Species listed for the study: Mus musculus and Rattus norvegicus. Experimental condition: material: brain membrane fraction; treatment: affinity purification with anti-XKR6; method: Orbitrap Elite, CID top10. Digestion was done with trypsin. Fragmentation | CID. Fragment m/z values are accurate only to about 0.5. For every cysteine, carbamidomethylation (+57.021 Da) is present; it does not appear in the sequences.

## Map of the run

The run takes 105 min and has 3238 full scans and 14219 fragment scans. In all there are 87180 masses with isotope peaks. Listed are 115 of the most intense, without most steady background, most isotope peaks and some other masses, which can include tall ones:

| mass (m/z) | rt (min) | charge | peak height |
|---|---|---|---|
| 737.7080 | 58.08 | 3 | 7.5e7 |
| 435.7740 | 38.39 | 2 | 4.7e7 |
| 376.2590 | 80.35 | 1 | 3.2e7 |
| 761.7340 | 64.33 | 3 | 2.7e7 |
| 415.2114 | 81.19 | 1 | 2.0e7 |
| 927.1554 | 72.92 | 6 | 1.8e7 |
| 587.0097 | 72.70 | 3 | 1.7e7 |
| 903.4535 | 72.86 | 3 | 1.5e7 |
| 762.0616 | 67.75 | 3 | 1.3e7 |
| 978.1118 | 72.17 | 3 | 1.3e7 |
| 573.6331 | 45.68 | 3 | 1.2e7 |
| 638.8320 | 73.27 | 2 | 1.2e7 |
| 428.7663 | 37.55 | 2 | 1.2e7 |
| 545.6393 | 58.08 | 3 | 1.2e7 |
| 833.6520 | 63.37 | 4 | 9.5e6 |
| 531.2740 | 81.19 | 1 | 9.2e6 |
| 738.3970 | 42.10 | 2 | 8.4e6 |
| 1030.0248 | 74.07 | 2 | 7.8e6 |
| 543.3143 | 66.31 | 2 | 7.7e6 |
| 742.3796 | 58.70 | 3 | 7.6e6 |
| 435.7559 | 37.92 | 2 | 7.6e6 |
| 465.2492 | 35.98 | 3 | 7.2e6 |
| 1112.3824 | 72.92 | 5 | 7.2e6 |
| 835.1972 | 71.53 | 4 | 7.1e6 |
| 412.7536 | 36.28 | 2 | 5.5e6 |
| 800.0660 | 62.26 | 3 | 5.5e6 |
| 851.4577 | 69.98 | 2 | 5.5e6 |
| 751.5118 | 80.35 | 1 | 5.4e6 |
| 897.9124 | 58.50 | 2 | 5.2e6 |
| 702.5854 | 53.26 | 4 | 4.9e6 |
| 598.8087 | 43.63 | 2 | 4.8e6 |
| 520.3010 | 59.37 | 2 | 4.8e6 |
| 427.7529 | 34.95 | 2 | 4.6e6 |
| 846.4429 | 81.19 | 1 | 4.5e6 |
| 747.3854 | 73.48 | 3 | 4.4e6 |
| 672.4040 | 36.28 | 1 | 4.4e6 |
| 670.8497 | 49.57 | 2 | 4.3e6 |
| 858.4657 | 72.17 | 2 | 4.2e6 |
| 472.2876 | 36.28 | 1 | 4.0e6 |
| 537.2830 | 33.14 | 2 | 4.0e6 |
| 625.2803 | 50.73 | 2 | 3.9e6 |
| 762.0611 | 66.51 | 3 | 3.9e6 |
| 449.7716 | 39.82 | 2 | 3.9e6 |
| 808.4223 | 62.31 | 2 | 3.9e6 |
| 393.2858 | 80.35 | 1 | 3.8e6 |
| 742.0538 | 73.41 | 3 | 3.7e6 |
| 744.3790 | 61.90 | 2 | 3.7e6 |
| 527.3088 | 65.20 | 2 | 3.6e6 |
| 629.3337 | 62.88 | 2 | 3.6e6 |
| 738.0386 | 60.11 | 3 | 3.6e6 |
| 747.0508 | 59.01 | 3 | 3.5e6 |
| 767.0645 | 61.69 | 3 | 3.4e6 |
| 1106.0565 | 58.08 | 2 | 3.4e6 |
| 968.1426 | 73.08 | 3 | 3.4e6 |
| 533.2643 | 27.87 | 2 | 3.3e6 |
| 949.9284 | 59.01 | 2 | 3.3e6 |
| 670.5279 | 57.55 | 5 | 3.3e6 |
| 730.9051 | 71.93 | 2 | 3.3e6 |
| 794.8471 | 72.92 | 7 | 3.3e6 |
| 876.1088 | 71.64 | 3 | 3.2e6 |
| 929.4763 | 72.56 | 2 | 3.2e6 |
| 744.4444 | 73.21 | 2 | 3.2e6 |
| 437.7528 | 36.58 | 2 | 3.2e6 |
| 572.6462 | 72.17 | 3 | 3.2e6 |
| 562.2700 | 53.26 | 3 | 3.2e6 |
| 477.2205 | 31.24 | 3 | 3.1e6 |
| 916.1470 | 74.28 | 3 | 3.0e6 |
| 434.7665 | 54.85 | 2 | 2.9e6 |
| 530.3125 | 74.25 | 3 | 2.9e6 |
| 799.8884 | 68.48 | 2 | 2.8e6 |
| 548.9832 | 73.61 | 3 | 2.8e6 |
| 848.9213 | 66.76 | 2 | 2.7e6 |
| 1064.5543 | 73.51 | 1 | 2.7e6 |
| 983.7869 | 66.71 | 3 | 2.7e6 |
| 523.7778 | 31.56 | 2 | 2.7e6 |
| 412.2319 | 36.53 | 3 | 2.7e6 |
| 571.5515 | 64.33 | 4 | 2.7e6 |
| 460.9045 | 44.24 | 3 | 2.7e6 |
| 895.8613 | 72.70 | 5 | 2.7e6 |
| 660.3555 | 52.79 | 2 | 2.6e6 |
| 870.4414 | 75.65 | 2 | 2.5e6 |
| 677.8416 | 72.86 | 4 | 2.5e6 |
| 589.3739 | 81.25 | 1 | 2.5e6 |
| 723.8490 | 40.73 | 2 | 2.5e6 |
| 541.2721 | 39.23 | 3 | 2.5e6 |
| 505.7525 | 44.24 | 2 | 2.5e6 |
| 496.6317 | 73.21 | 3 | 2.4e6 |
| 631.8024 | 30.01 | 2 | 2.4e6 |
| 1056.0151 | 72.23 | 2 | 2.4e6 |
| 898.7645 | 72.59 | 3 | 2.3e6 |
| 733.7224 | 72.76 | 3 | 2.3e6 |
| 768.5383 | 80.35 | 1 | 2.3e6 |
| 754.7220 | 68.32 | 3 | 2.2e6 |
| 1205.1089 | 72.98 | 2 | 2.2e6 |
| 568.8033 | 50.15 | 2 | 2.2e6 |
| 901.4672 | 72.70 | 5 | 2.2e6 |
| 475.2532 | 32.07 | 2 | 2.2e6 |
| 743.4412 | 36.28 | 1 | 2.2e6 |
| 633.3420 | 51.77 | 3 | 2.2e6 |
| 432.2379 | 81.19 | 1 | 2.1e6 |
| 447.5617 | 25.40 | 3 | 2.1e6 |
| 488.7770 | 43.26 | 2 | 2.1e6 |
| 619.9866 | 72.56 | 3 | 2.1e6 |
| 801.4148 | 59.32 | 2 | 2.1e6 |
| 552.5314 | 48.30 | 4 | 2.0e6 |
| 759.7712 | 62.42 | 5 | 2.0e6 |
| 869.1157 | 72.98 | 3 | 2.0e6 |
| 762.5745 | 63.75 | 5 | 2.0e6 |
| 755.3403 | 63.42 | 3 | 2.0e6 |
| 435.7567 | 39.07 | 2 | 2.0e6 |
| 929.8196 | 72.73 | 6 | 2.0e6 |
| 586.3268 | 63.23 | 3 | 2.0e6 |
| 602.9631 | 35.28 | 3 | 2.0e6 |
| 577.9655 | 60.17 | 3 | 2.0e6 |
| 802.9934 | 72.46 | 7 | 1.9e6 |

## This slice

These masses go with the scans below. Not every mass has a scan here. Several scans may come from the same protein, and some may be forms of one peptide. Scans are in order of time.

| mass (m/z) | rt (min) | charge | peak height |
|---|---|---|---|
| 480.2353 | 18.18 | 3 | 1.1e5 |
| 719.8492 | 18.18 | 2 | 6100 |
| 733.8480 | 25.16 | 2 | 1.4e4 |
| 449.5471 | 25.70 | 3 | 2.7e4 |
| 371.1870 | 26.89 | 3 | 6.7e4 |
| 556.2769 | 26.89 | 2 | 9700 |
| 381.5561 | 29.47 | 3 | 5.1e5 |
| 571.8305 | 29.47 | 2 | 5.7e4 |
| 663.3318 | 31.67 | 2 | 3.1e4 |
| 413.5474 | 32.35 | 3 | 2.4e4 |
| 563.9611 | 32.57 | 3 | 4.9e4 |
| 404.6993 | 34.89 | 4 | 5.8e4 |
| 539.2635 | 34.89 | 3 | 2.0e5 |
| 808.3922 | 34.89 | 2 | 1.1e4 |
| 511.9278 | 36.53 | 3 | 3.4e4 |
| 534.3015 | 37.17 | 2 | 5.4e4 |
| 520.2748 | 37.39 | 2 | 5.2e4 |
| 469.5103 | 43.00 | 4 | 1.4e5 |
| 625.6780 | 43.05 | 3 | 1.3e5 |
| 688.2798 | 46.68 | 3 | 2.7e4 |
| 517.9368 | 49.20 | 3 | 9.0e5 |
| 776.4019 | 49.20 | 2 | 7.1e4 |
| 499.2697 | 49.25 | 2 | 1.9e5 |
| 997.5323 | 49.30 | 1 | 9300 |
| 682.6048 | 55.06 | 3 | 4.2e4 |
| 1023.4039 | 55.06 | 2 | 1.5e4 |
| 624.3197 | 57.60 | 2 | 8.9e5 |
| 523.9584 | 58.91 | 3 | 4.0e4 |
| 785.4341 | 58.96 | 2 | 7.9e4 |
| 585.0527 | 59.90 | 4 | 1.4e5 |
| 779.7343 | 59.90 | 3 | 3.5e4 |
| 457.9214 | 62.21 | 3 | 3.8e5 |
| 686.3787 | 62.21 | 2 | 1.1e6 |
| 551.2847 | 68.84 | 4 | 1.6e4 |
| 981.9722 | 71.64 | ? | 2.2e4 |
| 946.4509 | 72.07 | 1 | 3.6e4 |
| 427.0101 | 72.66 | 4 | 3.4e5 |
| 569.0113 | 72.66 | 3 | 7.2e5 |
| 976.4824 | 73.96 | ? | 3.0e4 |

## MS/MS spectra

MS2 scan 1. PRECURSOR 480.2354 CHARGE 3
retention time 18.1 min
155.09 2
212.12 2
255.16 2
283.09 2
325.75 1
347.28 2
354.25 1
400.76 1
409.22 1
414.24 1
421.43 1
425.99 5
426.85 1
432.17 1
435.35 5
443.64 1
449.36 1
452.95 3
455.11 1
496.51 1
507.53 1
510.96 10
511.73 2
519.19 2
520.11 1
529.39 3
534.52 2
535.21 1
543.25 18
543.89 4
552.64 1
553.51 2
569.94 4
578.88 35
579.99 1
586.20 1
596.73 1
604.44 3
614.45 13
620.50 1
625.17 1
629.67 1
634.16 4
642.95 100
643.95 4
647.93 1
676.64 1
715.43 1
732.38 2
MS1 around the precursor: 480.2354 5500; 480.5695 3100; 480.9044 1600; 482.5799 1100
Identified fragments: 604.44 = y5, 732.38 = y6, 435.35 = y7²⁺, 543.25 = y9²⁺, 578.88 = y10²⁺, 614.45 = y11²⁺, 642.95 = y12²⁺, 569.94 = y10-H2O²⁺
Candidates:
#1 GPGAASEHQQEISK, probability 99%

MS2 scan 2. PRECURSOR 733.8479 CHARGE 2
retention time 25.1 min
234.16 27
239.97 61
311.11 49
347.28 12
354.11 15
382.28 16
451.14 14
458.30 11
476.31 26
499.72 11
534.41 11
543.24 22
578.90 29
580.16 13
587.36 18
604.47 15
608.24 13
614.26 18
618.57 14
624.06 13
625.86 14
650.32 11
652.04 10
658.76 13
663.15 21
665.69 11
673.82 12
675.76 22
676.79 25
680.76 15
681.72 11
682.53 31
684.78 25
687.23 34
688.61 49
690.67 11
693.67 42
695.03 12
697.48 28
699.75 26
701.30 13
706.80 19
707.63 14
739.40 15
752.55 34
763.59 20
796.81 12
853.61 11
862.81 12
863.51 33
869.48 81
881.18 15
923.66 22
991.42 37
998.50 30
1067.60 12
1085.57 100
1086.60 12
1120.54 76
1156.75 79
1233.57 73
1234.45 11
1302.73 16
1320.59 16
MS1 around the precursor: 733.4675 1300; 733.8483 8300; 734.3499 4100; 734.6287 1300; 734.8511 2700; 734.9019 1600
Compared with scan 1, this peptide measures about 28.00 Da heavier. Shared peaks include that scan's y5, y9²⁺ and y10²⁺.
Identified fragments: 234.16 = y2, 347.28 = y3, 476.31 = y4, 604.47 = y5, 869.48 = y7, 998.50 = y8, 1085.57 = y9, 543.24 = y9²⁺, 1156.75 = y10, 578.90 = y10²⁺, 239.97 = b3, 311.11 = b4, 382.28 = b5, 863.51 = b9, 991.42 = b10, 1120.54 = b11, 1233.57 = b12, 1320.59 = b13, 458.30 = y4-H2O, 587.36 = y5-NH3, 682.53 = y13-H2O²⁺, 451.14 = b6-H2O, 354.11 = a5, 1086.60 = y9 iso1, 1234.45 = b12 iso1
Candidates:
#1 (+27.99)-GPGAASEHQQEISK, probability 90%

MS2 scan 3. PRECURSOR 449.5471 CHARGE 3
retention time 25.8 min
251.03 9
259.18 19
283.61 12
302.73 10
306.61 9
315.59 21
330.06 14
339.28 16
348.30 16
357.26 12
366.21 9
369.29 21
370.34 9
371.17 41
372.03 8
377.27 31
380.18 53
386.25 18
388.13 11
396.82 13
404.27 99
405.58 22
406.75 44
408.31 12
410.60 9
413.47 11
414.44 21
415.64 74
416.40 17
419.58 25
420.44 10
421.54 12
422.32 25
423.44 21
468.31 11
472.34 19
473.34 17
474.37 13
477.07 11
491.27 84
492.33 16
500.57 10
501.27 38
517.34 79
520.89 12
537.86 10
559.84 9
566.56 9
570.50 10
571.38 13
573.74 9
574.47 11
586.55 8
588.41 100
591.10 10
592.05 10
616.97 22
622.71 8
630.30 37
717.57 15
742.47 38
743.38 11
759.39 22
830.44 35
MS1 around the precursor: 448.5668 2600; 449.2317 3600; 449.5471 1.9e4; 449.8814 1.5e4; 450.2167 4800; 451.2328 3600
Identified fragments: 404.27 = y4, 517.34 = y5, 588.41 = y6, 717.57 = y7, 501.27 = b4, 630.30 = b5, 759.39 = b6, 380.18 = b6²⁺, 830.44 = b7, 415.64 = b7²⁺, 472.34 = b8²⁺, 371.17 = b6-H2O²⁺, 406.75 = b7-H2O²⁺
Candidates:
#1 HSEM(+15.99)EEAIGTVK, probability 99%

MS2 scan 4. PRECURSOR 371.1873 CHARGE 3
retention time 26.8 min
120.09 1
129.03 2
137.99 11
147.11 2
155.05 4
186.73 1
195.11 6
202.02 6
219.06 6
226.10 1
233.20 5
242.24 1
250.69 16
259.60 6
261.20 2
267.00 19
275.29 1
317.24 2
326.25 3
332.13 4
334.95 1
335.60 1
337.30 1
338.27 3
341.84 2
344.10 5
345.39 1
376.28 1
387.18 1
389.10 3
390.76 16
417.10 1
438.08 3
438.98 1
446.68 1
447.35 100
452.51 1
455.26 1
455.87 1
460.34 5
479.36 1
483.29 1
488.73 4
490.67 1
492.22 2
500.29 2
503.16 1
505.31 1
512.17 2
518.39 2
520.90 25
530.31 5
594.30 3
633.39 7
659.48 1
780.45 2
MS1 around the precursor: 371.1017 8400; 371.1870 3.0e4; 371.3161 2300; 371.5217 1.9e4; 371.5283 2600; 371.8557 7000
Identified fragments: 137.99 = y2²⁺, 389.10 = y3, 195.11 = y3²⁺, 259.60 = y4²⁺, 633.39 = y5, 390.76 = y6²⁺, 447.35 = y7²⁺, 520.90 = y8²⁺, 219.06 = b2, 332.13 = b3, 594.30 = b5, 250.69 = y4-H2O²⁺
Candidates:
#1 AM(+15.99)LFDENKK, probability 99%

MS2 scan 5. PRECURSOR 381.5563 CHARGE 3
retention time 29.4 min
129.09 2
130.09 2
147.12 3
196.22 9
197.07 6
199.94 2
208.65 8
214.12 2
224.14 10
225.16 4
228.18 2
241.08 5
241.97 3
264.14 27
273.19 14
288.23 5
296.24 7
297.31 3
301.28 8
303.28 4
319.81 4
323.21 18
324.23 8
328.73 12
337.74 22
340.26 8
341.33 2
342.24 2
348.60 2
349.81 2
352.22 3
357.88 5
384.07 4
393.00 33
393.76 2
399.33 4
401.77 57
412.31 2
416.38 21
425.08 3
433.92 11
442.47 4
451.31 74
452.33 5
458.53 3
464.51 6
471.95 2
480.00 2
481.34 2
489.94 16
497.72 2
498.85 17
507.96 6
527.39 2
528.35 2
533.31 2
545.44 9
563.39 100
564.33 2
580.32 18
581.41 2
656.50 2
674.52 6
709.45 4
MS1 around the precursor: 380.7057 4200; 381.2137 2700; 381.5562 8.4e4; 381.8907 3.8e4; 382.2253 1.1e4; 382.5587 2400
Identified fragments: 147.12 = y1, 303.28 = y2, 416.38 = y3, 208.65 = y3²⁺, 545.44 = y4, 273.19 = y4²⁺, 674.52 = y5, 337.74 = y5²⁺, 401.77 = y6²⁺, 451.31 = y7²⁺, 301.28 = y7³⁺, 507.96 = y8²⁺, 264.14 = y4-H2O²⁺, 328.73 = y5-H2O²⁺, 393.00 = y6-H2O²⁺, 224.14 = b2-H2O, 323.21 = b3-H2O, 580.32 = b5-H2O, 489.94 = b8-H2O²⁺, 214.12 = a2, 498.85 = b8²⁺ or y8-H2O²⁺, 581.41 = b5-H2O iso1
Candidates:
#1 QLVQEELRK, probability 99%

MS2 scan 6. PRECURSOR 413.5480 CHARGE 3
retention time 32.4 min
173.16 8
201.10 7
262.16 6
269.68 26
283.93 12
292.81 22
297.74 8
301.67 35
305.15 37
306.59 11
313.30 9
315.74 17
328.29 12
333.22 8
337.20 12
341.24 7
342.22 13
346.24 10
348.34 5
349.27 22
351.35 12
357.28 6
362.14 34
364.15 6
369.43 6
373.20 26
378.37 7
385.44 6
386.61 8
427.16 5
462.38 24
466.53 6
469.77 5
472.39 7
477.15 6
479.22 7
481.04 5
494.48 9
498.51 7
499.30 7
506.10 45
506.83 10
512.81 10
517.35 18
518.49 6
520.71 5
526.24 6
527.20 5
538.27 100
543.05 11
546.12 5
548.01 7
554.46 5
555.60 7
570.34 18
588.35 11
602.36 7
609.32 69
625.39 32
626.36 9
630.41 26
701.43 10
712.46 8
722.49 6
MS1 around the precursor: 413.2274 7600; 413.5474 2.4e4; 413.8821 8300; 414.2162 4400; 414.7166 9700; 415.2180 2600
Identified fragments: 262.16 = y2, 538.27 = y4, 269.68 = y4²⁺, 609.32 = y5, 305.15 = y5²⁺, 722.49 = y6, 362.14 = y6²⁺, 506.10 = y9²⁺, 570.34 = y10²⁺, 517.35 = b5, 630.41 = b6, 315.74 = b6²⁺, 701.43 = b7, 351.35 = b7²⁺, 373.20 = y3-H2O, 342.22 = b7-H2O²⁺, 518.49 = b5 iso1
Candidates:
#1 VKDSSLAFES(+27.99)K, probability 90%

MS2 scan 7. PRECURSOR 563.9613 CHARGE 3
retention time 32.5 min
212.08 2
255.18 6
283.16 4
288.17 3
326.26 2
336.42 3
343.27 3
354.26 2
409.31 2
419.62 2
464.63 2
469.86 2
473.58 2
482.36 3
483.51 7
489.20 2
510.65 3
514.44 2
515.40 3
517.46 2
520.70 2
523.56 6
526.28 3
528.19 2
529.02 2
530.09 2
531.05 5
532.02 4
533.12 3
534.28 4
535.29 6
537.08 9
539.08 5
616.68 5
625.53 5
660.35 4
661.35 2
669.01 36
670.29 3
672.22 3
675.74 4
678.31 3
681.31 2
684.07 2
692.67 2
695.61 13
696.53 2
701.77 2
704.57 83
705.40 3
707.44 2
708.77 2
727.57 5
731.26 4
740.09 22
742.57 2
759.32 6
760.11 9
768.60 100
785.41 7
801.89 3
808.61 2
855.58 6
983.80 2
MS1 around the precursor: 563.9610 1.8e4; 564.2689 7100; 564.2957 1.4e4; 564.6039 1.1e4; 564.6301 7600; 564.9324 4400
Compared with scan 1, this peptide measures about 251.18 Da heavier. Shifted by that mass, divided by the ion's charge: that scan's y5 to 855.58 (y7 here), y9²⁺ to 669.01 (y11²⁺ here), y10²⁺ to 704.57 (y12²⁺ here), y11²⁺ to 740.09 (y13²⁺ here), y12²⁺ to 768.60 (y14²⁺ here).
Identified fragments: 288.17 = y2, 727.57 = y6, 855.58 = y7, 625.53 = y10²⁺, 669.01 = y11²⁺, 704.57 = y12²⁺, 740.09 = y13²⁺, 768.60 = y14²⁺, 212.08 = b3, 283.16 = b4, 354.26 = b5, 707.44 = b8, 482.36 = b10²⁺, 695.61 = y12-H2O²⁺
Candidates:
#1 GPGAASEHQQE(-18.01)ISKIR, probability 65%
#2 GPGAASEHQQEIS(-18.01)KIR, probability 10%
#3 GPGAASE(-18.01)HQQEISKIR, probability 10%
#4 something unlisted, probability 15%

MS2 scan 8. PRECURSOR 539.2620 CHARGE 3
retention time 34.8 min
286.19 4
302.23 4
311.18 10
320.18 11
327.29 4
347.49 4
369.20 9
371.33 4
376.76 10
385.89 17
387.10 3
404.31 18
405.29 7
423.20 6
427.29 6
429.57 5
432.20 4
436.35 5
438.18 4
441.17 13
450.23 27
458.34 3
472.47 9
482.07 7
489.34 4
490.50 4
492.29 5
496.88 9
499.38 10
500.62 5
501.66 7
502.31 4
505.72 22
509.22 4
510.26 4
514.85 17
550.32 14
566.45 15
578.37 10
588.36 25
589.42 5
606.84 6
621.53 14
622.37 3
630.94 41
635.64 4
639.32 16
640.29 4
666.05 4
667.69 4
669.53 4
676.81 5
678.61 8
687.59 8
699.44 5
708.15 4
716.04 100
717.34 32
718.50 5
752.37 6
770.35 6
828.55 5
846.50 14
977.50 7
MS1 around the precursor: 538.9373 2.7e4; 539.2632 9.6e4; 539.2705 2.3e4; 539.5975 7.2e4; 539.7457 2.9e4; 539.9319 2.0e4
Compared with scan 3, the neutral mass is about 269.14 Da heavier. Recurring here: scan 3's y4, y6 and y7. Shifted by that mass, divided by the ion's charge: that scan's b4 to 770.35 (b6 here), b6²⁺ to 514.85 (b8²⁺ here), b7²⁺ to 550.32 (b9²⁺ here), b8²⁺ to 606.84 (b10²⁺ here).
Identified fragments: 404.31 = y4, 588.36 = y6, 717.34 = y7, 846.50 = y8, 977.50 = y9, 489.34 = y9²⁺, 286.19 = b2, 423.20 = b3, 510.26 = b4, 639.32 = b5, 320.18 = b5²⁺, 770.35 = b6, 385.89 = b6²⁺, 450.23 = b7²⁺, 514.85 = b8²⁺, 550.32 = b9²⁺, 606.84 = b10²⁺, 499.38 = y5-H2O, 699.44 = y7-H2O, 492.29 = b4-H2O, 752.37 = b6-H2O, 441.17 = b7-H2O²⁺, 505.72 = b8-H2O²⁺, 589.42 = y6 iso1, 640.29 = b5 iso1, 718.50 = y7 iso1
Candidates:
#1 ERHSEMEEAIGTVK, probability 99%

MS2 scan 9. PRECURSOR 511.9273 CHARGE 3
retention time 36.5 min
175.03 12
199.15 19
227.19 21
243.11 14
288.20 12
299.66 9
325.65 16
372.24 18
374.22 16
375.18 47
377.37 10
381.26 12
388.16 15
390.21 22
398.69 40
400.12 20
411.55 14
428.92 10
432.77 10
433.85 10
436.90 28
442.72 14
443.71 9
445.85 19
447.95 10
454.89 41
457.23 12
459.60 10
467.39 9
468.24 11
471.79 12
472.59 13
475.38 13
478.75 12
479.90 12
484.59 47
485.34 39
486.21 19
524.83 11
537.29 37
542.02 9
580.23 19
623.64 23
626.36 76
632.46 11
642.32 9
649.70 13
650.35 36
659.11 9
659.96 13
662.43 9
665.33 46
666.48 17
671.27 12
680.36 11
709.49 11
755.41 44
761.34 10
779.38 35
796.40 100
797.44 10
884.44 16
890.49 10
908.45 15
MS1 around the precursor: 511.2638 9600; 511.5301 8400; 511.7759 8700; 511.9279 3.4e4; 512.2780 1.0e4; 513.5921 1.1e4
Identified fragments: 175.03 = y1, 288.20 = y2, 375.18 = y3, 650.35 = y5, 779.38 = y6, 390.21 = y6²⁺, 908.45 = y7, 454.89 = y7²⁺, 632.46 = y10²⁺, 400.12 = b3, 626.36 = b5, 755.41 = b6, 884.44 = b7, 442.72 = b7²⁺, 580.23 = b9²⁺, 680.36 = b11²⁺, 433.85 = b7-H2O²⁺, 243.11 = a2, 372.24 = a3
Candidates:
#1 NRELLEEM(+15.99)QSLR, probability 99%

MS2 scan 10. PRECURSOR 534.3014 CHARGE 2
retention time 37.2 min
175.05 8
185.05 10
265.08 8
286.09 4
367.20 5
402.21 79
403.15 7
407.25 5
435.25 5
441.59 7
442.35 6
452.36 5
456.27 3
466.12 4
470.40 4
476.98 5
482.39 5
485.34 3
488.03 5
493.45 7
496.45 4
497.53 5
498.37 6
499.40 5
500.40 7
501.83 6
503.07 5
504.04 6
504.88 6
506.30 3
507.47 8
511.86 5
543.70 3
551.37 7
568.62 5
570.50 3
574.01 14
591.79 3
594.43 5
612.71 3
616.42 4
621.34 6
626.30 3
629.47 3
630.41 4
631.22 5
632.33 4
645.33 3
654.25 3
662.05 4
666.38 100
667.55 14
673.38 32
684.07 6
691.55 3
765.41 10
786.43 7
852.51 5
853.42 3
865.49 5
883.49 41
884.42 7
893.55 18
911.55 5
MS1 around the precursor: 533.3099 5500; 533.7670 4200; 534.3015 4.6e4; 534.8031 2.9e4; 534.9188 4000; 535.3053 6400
Identified fragments: 175.05 = y1, 402.21 = y3, 616.42 = y5, 673.38 = y6, 786.43 = y7, 883.49 = y8, 185.05 = b1, 452.36 = b4, 551.37 = b5, 666.38 = b6, 765.41 = b7, 893.55 = b8, 286.09 = y2-NH3, 265.08 = b2-NH3, 435.25 = b4-NH3, 367.20 = a3, 403.15 = y3 iso1, 667.55 = b6 iso1, 884.42 = y8 iso1
Candidates:
#1 (+27.99)-RPLGVDVQR, probability 85%
#2 something unlisted, probability 15%

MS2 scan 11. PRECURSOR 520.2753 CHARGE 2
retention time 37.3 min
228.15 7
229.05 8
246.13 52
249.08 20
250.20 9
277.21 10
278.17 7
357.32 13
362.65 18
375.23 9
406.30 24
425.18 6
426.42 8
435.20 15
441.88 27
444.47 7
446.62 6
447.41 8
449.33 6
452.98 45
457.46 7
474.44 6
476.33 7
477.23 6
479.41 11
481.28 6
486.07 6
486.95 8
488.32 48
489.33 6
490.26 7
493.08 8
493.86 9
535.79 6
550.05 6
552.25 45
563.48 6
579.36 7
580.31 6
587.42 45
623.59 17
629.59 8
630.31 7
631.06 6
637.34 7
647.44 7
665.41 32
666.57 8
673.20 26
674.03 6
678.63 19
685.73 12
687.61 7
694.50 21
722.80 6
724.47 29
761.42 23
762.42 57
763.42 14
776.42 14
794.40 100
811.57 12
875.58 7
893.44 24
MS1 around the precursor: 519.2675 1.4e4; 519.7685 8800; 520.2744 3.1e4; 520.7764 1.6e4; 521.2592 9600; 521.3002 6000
Identified fragments: 246.13 = y2, 375.23 = y3, 488.32 = y4, 587.42 = y5, 724.47 = y6, 362.65 = y6²⁺, 811.57 = y7, 406.30 = y7²⁺, 441.88 = y8²⁺, 229.05 = b2, 552.25 = b5, 665.41 = b6, 794.40 = b7, 893.44 = b8, 447.41 = b8²⁺, 228.15 = y2-H2O, 357.32 = y3-H2O, 435.20 = b4-H2O, 647.44 = b6-H2O, 776.42 = b7-H2O, 875.58 = b8-H2O, 425.18 = a4, 637.34 = a6, 489.33 = y4 iso1, 666.57 = b6 iso1
Candidates:
#1 (+27.99)-EASHVLEVK, probability 90%

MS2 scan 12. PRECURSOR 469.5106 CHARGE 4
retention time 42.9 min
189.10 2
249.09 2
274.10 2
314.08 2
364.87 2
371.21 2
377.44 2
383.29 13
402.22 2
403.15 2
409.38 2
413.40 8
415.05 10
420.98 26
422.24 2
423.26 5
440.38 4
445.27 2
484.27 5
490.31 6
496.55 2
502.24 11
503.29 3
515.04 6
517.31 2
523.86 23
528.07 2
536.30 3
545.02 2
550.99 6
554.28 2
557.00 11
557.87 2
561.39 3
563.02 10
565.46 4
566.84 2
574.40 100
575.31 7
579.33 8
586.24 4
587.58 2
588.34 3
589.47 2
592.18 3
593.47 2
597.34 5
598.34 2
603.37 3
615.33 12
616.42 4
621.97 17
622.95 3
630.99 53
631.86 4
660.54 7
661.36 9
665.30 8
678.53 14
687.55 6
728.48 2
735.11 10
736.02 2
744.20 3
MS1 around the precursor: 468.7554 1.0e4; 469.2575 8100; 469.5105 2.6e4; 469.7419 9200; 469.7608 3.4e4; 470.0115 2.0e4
Identified fragments: 523.86 = y8²⁺, 574.40 = y9²⁺, 383.29 = y9³⁺, 630.99 = y10²⁺, 420.98 = y10³⁺, 687.55 = y11²⁺, 563.02 = y14³⁺, 189.10 = b2, 502.24 = b5, 615.33 = b6, 621.97 = y10-H2O²⁺, 678.53 = y11-H2O²⁺, 735.11 = y12-H2O²⁺, 484.27 = b5-H2O, 597.34 = b6-H2O, 415.05 = y10-H2O³⁺ or b8²⁺, 503.29 = b5 iso1, 598.34 = b6-H2O iso1, 616.42 = b6 iso1
Candidates:
#1 TSSLLILTENENEKRK, probability 99%

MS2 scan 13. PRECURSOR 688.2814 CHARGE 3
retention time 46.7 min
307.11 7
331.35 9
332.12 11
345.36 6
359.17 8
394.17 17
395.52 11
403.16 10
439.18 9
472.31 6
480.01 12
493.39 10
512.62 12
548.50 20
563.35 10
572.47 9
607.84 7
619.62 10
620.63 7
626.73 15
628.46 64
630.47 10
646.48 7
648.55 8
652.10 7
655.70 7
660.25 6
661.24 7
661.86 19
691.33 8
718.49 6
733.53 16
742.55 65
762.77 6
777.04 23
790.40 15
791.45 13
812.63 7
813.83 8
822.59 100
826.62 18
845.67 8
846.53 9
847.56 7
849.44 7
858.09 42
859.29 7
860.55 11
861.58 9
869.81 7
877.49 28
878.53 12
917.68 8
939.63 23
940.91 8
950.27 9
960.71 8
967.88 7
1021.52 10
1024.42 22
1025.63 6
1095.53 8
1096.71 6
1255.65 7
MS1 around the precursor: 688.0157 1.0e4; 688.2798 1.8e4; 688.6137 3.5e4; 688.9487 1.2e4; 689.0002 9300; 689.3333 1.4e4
Identified fragments: 307.11 = y2, 394.17 = y3, 493.39 = y4, 630.47 = y5, 790.40 = y6, 877.49 = y7, 439.18 = y7²⁺, 1024.42 = y8, 512.62 = y8²⁺, 1095.53 = y9, 548.50 = y9²⁺, 1255.65 = y10, 628.46 = y10²⁺, 742.55 = y12²⁺, 822.59 = y13²⁺, 858.09 = y14²⁺, 572.47 = y14³⁺, 939.63 = y15²⁺, 626.73 = y15³⁺, 967.88 = y16²⁺, 733.53 = y12-H2O²⁺, 332.12 = b3-NH3, 403.16 = b4-NH3, 563.35 = b5-NH3, 691.33 = b6-H2O, 1021.52 = b9-H2O, 777.04 = b13-H2O²⁺, 826.62 = b14-H2O²⁺, 878.53 = y7 iso1, 1096.71 = y9 iso1
Candidates:
#1 QGYACEVCAFSCHVSCK, probability 99%

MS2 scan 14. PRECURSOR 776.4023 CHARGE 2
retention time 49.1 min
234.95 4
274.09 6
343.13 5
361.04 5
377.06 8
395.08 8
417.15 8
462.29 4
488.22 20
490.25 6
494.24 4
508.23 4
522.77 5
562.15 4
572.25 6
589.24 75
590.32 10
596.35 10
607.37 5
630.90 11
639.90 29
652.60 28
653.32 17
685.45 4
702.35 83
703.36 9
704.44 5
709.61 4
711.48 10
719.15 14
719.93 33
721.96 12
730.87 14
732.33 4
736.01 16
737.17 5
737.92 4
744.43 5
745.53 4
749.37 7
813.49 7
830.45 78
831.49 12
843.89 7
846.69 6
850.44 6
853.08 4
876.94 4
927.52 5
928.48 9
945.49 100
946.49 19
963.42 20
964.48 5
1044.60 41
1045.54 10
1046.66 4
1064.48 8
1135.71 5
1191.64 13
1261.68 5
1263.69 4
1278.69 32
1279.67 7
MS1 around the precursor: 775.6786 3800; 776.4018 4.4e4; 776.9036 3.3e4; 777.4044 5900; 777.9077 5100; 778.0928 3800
Identified fragments: 417.15 = y3, 488.22 = y4, 589.24 = y5, 702.35 = y6, 830.45 = y7, 945.49 = y8, 1044.60 = y9, 522.77 = y9²⁺, 1191.64 = y10, 596.35 = y10²⁺, 1278.69 = y11, 639.90 = y11²⁺, 719.93 = y12²⁺, 274.09 = b2, 361.04 = b3, 508.23 = b4, 607.37 = b5, 850.44 = b7, 963.42 = b8, 1064.48 = b9, 1263.69 = b11, 572.25 = y5-NH3, 813.49 = y7-NH3, 927.52 = y8-H2O, 928.48 = y8-NH3, 1261.68 = y11-NH3, 630.90 = y11-H2O²⁺, 343.13 = b3-H2O, 490.25 = b4-H2O, 590.32 = y5 iso1, 703.36 = y6 iso1, 831.49 = y7 iso1, 946.49 = y8 iso1, 964.48 = b8 iso1, 1045.54 = y9 iso1, 1279.67 = y11 iso1
Candidates:
#1 LCSFVDKLTAQNR, probability 99%

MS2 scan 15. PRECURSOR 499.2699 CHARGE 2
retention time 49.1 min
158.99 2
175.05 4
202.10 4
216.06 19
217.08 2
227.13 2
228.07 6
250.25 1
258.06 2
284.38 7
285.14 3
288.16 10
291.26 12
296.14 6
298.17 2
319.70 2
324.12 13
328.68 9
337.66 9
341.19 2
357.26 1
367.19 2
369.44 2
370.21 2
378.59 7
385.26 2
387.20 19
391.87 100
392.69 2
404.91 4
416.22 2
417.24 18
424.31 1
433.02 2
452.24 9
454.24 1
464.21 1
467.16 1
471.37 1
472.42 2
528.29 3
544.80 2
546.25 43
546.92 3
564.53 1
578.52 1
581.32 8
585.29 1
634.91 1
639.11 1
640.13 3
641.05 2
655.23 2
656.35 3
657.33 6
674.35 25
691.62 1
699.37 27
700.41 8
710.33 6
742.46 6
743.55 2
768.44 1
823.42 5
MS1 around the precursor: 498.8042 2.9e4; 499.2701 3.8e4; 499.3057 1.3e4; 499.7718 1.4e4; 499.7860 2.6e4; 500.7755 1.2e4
Identified fragments: 175.05 = y1, 288.16 = y2, 417.24 = y3, 546.25 = y4, 674.35 = y5, 337.66 = y5²⁺, 387.20 = y6²⁺, 324.12 = b3, 452.24 = b4, 581.32 = b5, 710.33 = b6, 823.42 = b7, 528.29 = y4-H2O, 656.35 = y5-H2O, 657.33 = y5-NH3, 328.68 = y5-H2O²⁺, 296.14 = a3
Candidates:
#1 (-17.03)-QLVQEELR, probability 99%

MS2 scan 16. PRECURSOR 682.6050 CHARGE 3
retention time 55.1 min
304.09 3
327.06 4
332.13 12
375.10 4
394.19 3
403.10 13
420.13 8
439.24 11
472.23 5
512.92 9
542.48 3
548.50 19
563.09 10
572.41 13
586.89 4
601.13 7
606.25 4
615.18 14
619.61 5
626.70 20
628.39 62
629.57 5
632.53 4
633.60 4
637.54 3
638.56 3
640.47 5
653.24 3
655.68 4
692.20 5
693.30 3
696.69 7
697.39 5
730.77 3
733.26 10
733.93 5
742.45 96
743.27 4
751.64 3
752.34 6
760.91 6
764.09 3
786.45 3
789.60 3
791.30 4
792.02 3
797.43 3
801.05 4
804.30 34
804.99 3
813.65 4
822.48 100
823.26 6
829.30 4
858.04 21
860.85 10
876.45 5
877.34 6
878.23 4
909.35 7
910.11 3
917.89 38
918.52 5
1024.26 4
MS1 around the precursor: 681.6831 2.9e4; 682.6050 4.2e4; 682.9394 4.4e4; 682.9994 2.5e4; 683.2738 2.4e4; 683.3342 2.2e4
Against scan 13, the neutral mass is about 17.03 Da lighter. Recurring here: scan 13's y8²⁺, y9²⁺, y10²⁺, y12²⁺, y13²⁺, y14²⁺, y14³⁺ and y15³⁺.
Identified fragments: 394.19 = y3, 877.34 = y7, 439.24 = y7²⁺, 1024.26 = y8, 512.92 = y8²⁺, 548.50 = y9²⁺, 628.39 = y10²⁺, 742.45 = y12²⁺, 822.48 = y13²⁺, 858.04 = y14²⁺, 572.41 = y14³⁺, 626.70 = y15³⁺, 332.13 = b3, 403.10 = b4, 563.09 = b5, 692.20 = b6, 791.30 = b7, 733.26 = y12-H2O²⁺, 304.09 = a3
Candidates:
#1 (-17.03)-QGYACEVCAFSCHVSCK, probability 99%

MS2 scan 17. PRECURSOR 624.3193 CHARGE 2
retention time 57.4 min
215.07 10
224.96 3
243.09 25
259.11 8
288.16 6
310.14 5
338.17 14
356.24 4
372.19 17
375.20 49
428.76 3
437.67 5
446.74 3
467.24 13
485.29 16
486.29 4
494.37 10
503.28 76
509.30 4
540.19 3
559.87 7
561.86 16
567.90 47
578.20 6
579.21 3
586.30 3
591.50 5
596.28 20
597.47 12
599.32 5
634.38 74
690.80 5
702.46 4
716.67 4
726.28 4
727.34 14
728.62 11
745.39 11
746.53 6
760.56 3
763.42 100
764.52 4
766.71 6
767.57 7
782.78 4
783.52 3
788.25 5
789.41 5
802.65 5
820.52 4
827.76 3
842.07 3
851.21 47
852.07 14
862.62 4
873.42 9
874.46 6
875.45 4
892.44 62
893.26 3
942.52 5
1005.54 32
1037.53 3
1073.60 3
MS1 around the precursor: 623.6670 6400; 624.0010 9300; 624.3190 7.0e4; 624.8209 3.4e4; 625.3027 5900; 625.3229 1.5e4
Identified fragments: 288.16 = y2, 375.20 = y3, 503.28 = y4, 634.38 = y5, 763.42 = y6, 892.44 = y7, 446.74 = y7²⁺, 1005.54 = y8, 559.87 = y9²⁺, 243.09 = b2, 356.24 = b3, 485.29 = b4, 745.39 = b6, 873.42 = b7, 1073.60 = b9, 494.37 = y8-H2O²⁺, 338.17 = b3-H2O, 467.24 = b4-H2O, 596.28 = b5-H2O, 727.34 = b6-H2O, 942.52 = b8-H2O, 215.07 = a2, 586.30 = a5, 746.53 = b6 iso1, 764.52 = y6 iso1, 893.26 = y7 iso1
Candidates:
#1 ELLEEMQSLR, probability 99%

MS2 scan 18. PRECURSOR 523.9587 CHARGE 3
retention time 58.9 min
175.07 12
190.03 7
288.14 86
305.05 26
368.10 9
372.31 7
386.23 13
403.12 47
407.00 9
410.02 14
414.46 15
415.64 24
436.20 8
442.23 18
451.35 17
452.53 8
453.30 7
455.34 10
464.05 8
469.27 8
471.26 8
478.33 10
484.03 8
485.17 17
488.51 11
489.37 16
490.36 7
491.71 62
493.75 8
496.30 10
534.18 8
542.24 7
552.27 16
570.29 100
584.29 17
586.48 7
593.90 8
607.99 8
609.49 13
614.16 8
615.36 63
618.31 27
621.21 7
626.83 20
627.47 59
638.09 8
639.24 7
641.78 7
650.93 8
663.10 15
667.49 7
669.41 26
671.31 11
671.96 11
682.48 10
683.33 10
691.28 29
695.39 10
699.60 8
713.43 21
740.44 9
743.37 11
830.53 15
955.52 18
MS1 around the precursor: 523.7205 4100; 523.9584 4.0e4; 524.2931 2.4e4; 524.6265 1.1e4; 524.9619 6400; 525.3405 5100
Identified fragments: 175.07 = y1, 288.14 = y2, 403.12 = y3, 615.36 = y5, 743.37 = y6, 372.31 = y6²⁺, 830.53 = y7, 451.35 = y8²⁺, 627.47 = y12²⁺, 471.26 = b5, 570.29 = b6, 669.41 = b7, 740.44 = b8, 414.46 = b9²⁺, 955.52 = b10, 478.33 = b10²⁺, 584.29 = b12²⁺, 641.78 = b13²⁺, 552.27 = b6-H2O, 469.27 = b10-H2O²⁺, 386.23 = y3-NH3 or a4
Candidates:
#1 STQPGVVASQVLDLR, probability 99%

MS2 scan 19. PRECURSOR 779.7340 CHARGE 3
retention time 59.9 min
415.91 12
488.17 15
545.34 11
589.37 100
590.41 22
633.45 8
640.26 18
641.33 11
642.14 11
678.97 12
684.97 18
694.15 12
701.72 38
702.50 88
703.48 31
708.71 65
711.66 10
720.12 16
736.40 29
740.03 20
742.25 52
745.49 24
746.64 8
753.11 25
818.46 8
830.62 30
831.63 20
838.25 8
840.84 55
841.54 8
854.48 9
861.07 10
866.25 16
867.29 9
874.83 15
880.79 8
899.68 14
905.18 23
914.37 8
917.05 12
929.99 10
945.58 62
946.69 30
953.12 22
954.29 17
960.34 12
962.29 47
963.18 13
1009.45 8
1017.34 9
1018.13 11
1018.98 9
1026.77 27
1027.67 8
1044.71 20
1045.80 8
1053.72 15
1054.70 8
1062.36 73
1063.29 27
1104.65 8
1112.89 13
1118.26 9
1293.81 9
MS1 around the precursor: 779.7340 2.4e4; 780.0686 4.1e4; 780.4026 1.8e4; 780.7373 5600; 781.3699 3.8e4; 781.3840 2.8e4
Relative to scan 14, this peptide measures about 785.39 Da heavier. The peaks in common include scan 14's y5, y6, y7, y8, y9 and y12²⁺. Moved by the same mass: that scan's b4 to 1293.81 (b11 here).
Identified fragments: 589.37 = y5, 702.50 = y6, 830.62 = y7, 415.91 = y7²⁺, 945.58 = y8, 1044.71 = y9, 720.12 = y12²⁺, 840.84 = y14²⁺, 905.18 = y15²⁺, 962.29 = y16²⁺, 1026.77 = y17²⁺, 1062.36 = y18²⁺, 708.71 = y18³⁺, 1112.89 = y19²⁺, 742.25 = y19³⁺, 899.68 = b8, 1293.81 = b11, 818.46 = b14²⁺, 745.49 = b13-H2O²⁺, 590.41 = y5 iso1, 703.48 = y6 iso1, 831.63 = y7 iso1, 946.69 = y8 iso1, 1045.80 = y9 iso1
Candidates:
#1 LTAENEKLCSFVDKLTAQNR, probability 99%

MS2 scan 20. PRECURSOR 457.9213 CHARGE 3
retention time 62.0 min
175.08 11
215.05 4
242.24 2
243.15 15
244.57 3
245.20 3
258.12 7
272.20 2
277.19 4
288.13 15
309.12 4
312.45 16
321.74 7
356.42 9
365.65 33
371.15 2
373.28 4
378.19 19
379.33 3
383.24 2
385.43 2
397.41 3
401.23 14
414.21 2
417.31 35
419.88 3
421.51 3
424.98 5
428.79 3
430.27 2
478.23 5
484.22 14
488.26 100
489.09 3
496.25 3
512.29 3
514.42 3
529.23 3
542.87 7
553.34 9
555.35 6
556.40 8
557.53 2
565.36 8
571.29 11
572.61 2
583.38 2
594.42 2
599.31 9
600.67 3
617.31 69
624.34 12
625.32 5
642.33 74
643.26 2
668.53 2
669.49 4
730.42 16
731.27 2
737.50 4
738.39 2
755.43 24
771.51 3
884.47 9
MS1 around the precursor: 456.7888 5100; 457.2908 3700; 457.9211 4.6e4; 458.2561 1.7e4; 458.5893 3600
Identified fragments: 175.08 = y1, 288.13 = y2, 417.31 = y3, 488.26 = y4, 617.31 = y5, 730.42 = y6, 365.65 = y6²⁺, 401.23 = y7²⁺, 565.36 = y10²⁺, 243.15 = b2, 484.22 = b4, 571.29 = b5, 642.33 = b6, 321.74 = b6²⁺, 755.43 = b7, 378.19 = b7²⁺, 884.47 = b8, 478.23 = b9²⁺, 542.87 = b10²⁺, 556.40 = y10-H2O²⁺, 553.34 = b5-H2O, 624.34 = b6-H2O, 599.31 = b11²⁺ or y5-H2O, 489.09 = y4 iso1, 643.26 = b6 iso1, 731.27 = y6 iso1
Candidates:
#1 LELQSALEAEIR, probability 99%

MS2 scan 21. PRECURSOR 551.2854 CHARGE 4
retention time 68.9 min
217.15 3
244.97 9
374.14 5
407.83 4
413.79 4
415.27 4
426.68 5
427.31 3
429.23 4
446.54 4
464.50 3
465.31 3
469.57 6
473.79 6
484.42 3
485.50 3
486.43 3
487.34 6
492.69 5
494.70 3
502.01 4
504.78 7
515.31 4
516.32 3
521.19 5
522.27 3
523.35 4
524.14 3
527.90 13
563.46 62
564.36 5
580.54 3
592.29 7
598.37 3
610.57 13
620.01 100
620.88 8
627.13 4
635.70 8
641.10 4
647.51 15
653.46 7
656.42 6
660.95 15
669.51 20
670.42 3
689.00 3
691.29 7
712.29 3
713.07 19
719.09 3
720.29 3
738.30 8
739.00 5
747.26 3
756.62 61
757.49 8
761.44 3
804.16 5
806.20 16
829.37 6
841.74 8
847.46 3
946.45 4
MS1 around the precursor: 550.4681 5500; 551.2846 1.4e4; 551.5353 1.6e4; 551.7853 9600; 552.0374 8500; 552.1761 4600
Identified fragments: 527.90 = y9²⁺, 563.46 = y10²⁺, 620.01 = y11²⁺, 669.51 = y12²⁺, 713.07 = y13²⁺, 756.62 = y14²⁺, 806.20 = y15²⁺, 610.57 = y17³⁺, 244.97 = b2, 374.14 = b3, 521.19 = b4, 592.29 = b5, 691.29 = b6, 647.51 = y18-H2O³⁺, 946.45 = b9-H2O, 841.74 = y16²⁺ or b16-H2O²⁺
Candidates:
#1 DEEFAVSSVLASDVIHATRR, probability 99%

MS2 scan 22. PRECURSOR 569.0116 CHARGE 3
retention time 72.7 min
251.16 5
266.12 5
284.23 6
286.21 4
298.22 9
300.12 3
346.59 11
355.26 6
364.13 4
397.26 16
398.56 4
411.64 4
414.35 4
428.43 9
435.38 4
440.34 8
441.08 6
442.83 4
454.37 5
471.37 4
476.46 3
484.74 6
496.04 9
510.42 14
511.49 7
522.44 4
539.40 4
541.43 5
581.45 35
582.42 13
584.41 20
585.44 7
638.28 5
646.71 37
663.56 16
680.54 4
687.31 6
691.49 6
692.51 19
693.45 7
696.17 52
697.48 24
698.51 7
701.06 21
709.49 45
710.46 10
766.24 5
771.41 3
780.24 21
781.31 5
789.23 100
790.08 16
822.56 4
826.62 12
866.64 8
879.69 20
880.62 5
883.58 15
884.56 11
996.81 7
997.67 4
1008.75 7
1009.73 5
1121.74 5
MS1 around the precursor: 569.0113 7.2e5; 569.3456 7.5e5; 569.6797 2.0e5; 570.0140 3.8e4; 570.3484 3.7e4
Identified fragments: 284.23 = y2, 510.42 = y4, 581.45 = y5, 709.49 = y6, 355.26 = y6²⁺, 822.56 = y7, 879.69 = y8, 440.34 = y8²⁺, 1008.75 = y9, 1121.74 = y10, 646.71 = y12²⁺, 696.17 = y13²⁺, 789.23 = y14²⁺, 414.35 = b3, 471.37 = b4, 584.41 = b5, 697.48 = b6, 826.62 = b7, 883.58 = b8, 691.49 = y6-H2O, 692.51 = y6-NH3, 496.04 = y9-H2O²⁺, 298.22 = b2-NH3, 454.37 = b4-NH3, 680.54 = b6-NH3, 397.26 = y3 or b3-NH3, 780.24 = b14²⁺ or y14-H2O²⁺, 511.49 = y4 iso1, 582.42 = y5 iso1, 585.44 = b5 iso1, 693.45 = y6-NH3 iso1, 698.51 = b6 iso1, 710.46 = y6 iso1, 880.62 = y8 iso1, 1009.73 = y9 iso1
Candidates:
#1 KWVGILEGLQAILHK, probability 99%

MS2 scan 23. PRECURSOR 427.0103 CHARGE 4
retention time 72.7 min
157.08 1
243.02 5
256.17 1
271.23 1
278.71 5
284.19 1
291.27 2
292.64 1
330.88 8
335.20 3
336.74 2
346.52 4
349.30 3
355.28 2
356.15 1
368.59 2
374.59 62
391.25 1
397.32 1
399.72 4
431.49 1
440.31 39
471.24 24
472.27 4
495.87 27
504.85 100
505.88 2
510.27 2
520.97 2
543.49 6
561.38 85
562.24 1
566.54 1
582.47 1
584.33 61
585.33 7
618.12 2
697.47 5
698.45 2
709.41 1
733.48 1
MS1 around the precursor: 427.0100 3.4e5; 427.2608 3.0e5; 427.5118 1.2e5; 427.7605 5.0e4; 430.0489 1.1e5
The same neutral mass as scan 22, in a different charge state and at about the same time. The peaks in common include that scan's b4, b5, b6, y6²⁺ and y8²⁺.
Identified fragments: 355.28 = y6²⁺, 440.31 = y8²⁺, 504.85 = y9²⁺, 561.38 = y10²⁺, 374.59 = y10³⁺, 471.24 = b4, 584.33 = b5, 697.47 = b6, 349.30 = b6²⁺, 495.87 = y9-H2O²⁺, 472.27 = b4 iso1, 585.33 = b5 iso1, 698.45 = b6 iso1
Candidates:
#1 KWVGILEGLQAILHK, probability 99%

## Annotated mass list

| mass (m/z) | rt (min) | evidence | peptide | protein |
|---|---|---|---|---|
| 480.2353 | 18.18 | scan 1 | GPGAASEHQQEISK | Cdc42bpb |
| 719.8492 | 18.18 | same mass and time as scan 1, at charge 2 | GPGAASEHQQEISK | Cdc42bpb |
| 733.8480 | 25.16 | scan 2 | (+27.99)-GPGAASEHQQEISK | Cdc42bpb |
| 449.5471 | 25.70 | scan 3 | HSEM(+15.99)EEAIGTVK | Cdc42bpb |
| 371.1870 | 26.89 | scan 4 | AM(+15.99)LFDENKK | Cdc42bpb |
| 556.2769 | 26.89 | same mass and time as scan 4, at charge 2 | AM(+15.99)LFDENKK | Cdc42bpb |
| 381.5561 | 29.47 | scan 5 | QLVQEELRK | Cdc42bpb |
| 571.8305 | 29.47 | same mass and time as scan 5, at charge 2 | QLVQEELRK | Cdc42bpb |
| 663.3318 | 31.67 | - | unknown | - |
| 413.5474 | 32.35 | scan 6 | VKDSSLAFES(+27.99)K | Cdc42bpb |
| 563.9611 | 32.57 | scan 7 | GPGAASEHQQE(-18.01)ISKIR (site uncertain) | Cdc42bpb |
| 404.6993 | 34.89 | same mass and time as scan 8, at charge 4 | ERHSEMEEAIGTVK | Cdc42bpb |
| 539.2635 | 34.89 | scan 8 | ERHSEMEEAIGTVK | Cdc42bpb |
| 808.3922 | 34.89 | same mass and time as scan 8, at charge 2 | ERHSEMEEAIGTVK | Cdc42bpb |
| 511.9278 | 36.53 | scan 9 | NRELLEEM(+15.99)QSLR | Cdc42bpb |
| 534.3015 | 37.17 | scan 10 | (+27.99)-RPLGVDVQR | Cdc42bpb |
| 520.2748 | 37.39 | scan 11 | (+27.99)-EASHVLEVK | Cdc42bpb |
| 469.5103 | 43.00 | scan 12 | TSSLLILTENENEKRK | Cdc42bpb |
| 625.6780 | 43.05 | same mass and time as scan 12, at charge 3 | TSSLLILTENENEKRK | Cdc42bpb |
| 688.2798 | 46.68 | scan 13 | QGYACEVCAFSCHVSCK | Cdc42bpb |
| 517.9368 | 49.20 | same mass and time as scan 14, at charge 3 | LCSFVDKLTAQNR | Cdc42bpb |
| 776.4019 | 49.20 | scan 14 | LCSFVDKLTAQNR | Cdc42bpb |
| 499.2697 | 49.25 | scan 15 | (-17.03)-QLVQEELR | Cdc42bpb |
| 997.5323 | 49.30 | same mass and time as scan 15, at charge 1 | (-17.03)-QLVQEELR | Cdc42bpb |
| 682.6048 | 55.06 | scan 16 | (-17.03)-QGYACEVCAFSCHVSCK | Cdc42bpb |
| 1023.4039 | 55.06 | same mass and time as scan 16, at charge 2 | (-17.03)-QGYACEVCAFSCHVSCK | Cdc42bpb |
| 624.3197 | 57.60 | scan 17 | ELLEEMQSLR | Cdc42bpb |
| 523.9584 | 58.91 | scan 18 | STQPGVVASQVLDLR | Cdc42bpb |
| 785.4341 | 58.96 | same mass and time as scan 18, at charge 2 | STQPGVVASQVLDLR | Cdc42bpb |
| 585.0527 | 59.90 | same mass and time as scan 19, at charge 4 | LTAENEKLCSFVDKLTAQNR | Cdc42bpb |
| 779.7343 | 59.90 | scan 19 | LTAENEKLCSFVDKLTAQNR | Cdc42bpb |
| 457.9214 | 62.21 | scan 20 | LELQSALEAEIR | Cdc42bpb (or a close relative) |
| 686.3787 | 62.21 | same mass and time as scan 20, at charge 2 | LELQSALEAEIR | Cdc42bpb (or a close relative) |
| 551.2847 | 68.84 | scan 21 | DEEFAVSSVLASDVIHATRR | Cdc42bpb |
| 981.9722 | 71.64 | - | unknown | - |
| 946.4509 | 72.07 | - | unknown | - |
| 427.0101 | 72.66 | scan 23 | KWVGILEGLQAILHK | Cdc42bpb |
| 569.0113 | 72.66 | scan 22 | KWVGILEGLQAILHK | Cdc42bpb |
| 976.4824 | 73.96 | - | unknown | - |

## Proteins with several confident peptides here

- Scans 1, 2, 3, 4, 5, 6, 7, 8, 9, 10, 11, 12, 13, 14, 15, 16, 17, 18, 19, 20, 21, 22 and 23: 20 peptides of Serine/threonine-protein kinase MRCK beta (Cdc42bpb, Q7TT50, Mus musculus). These scans cover residues 672-687, 705-713, 746-759, 767-795, 877-888, 891-910, 918-929, 1053-1069, 1085-1093, 1137-1171 and 1190-1219 of its 1713 residues. 1 of the peptides could also come from a close relative.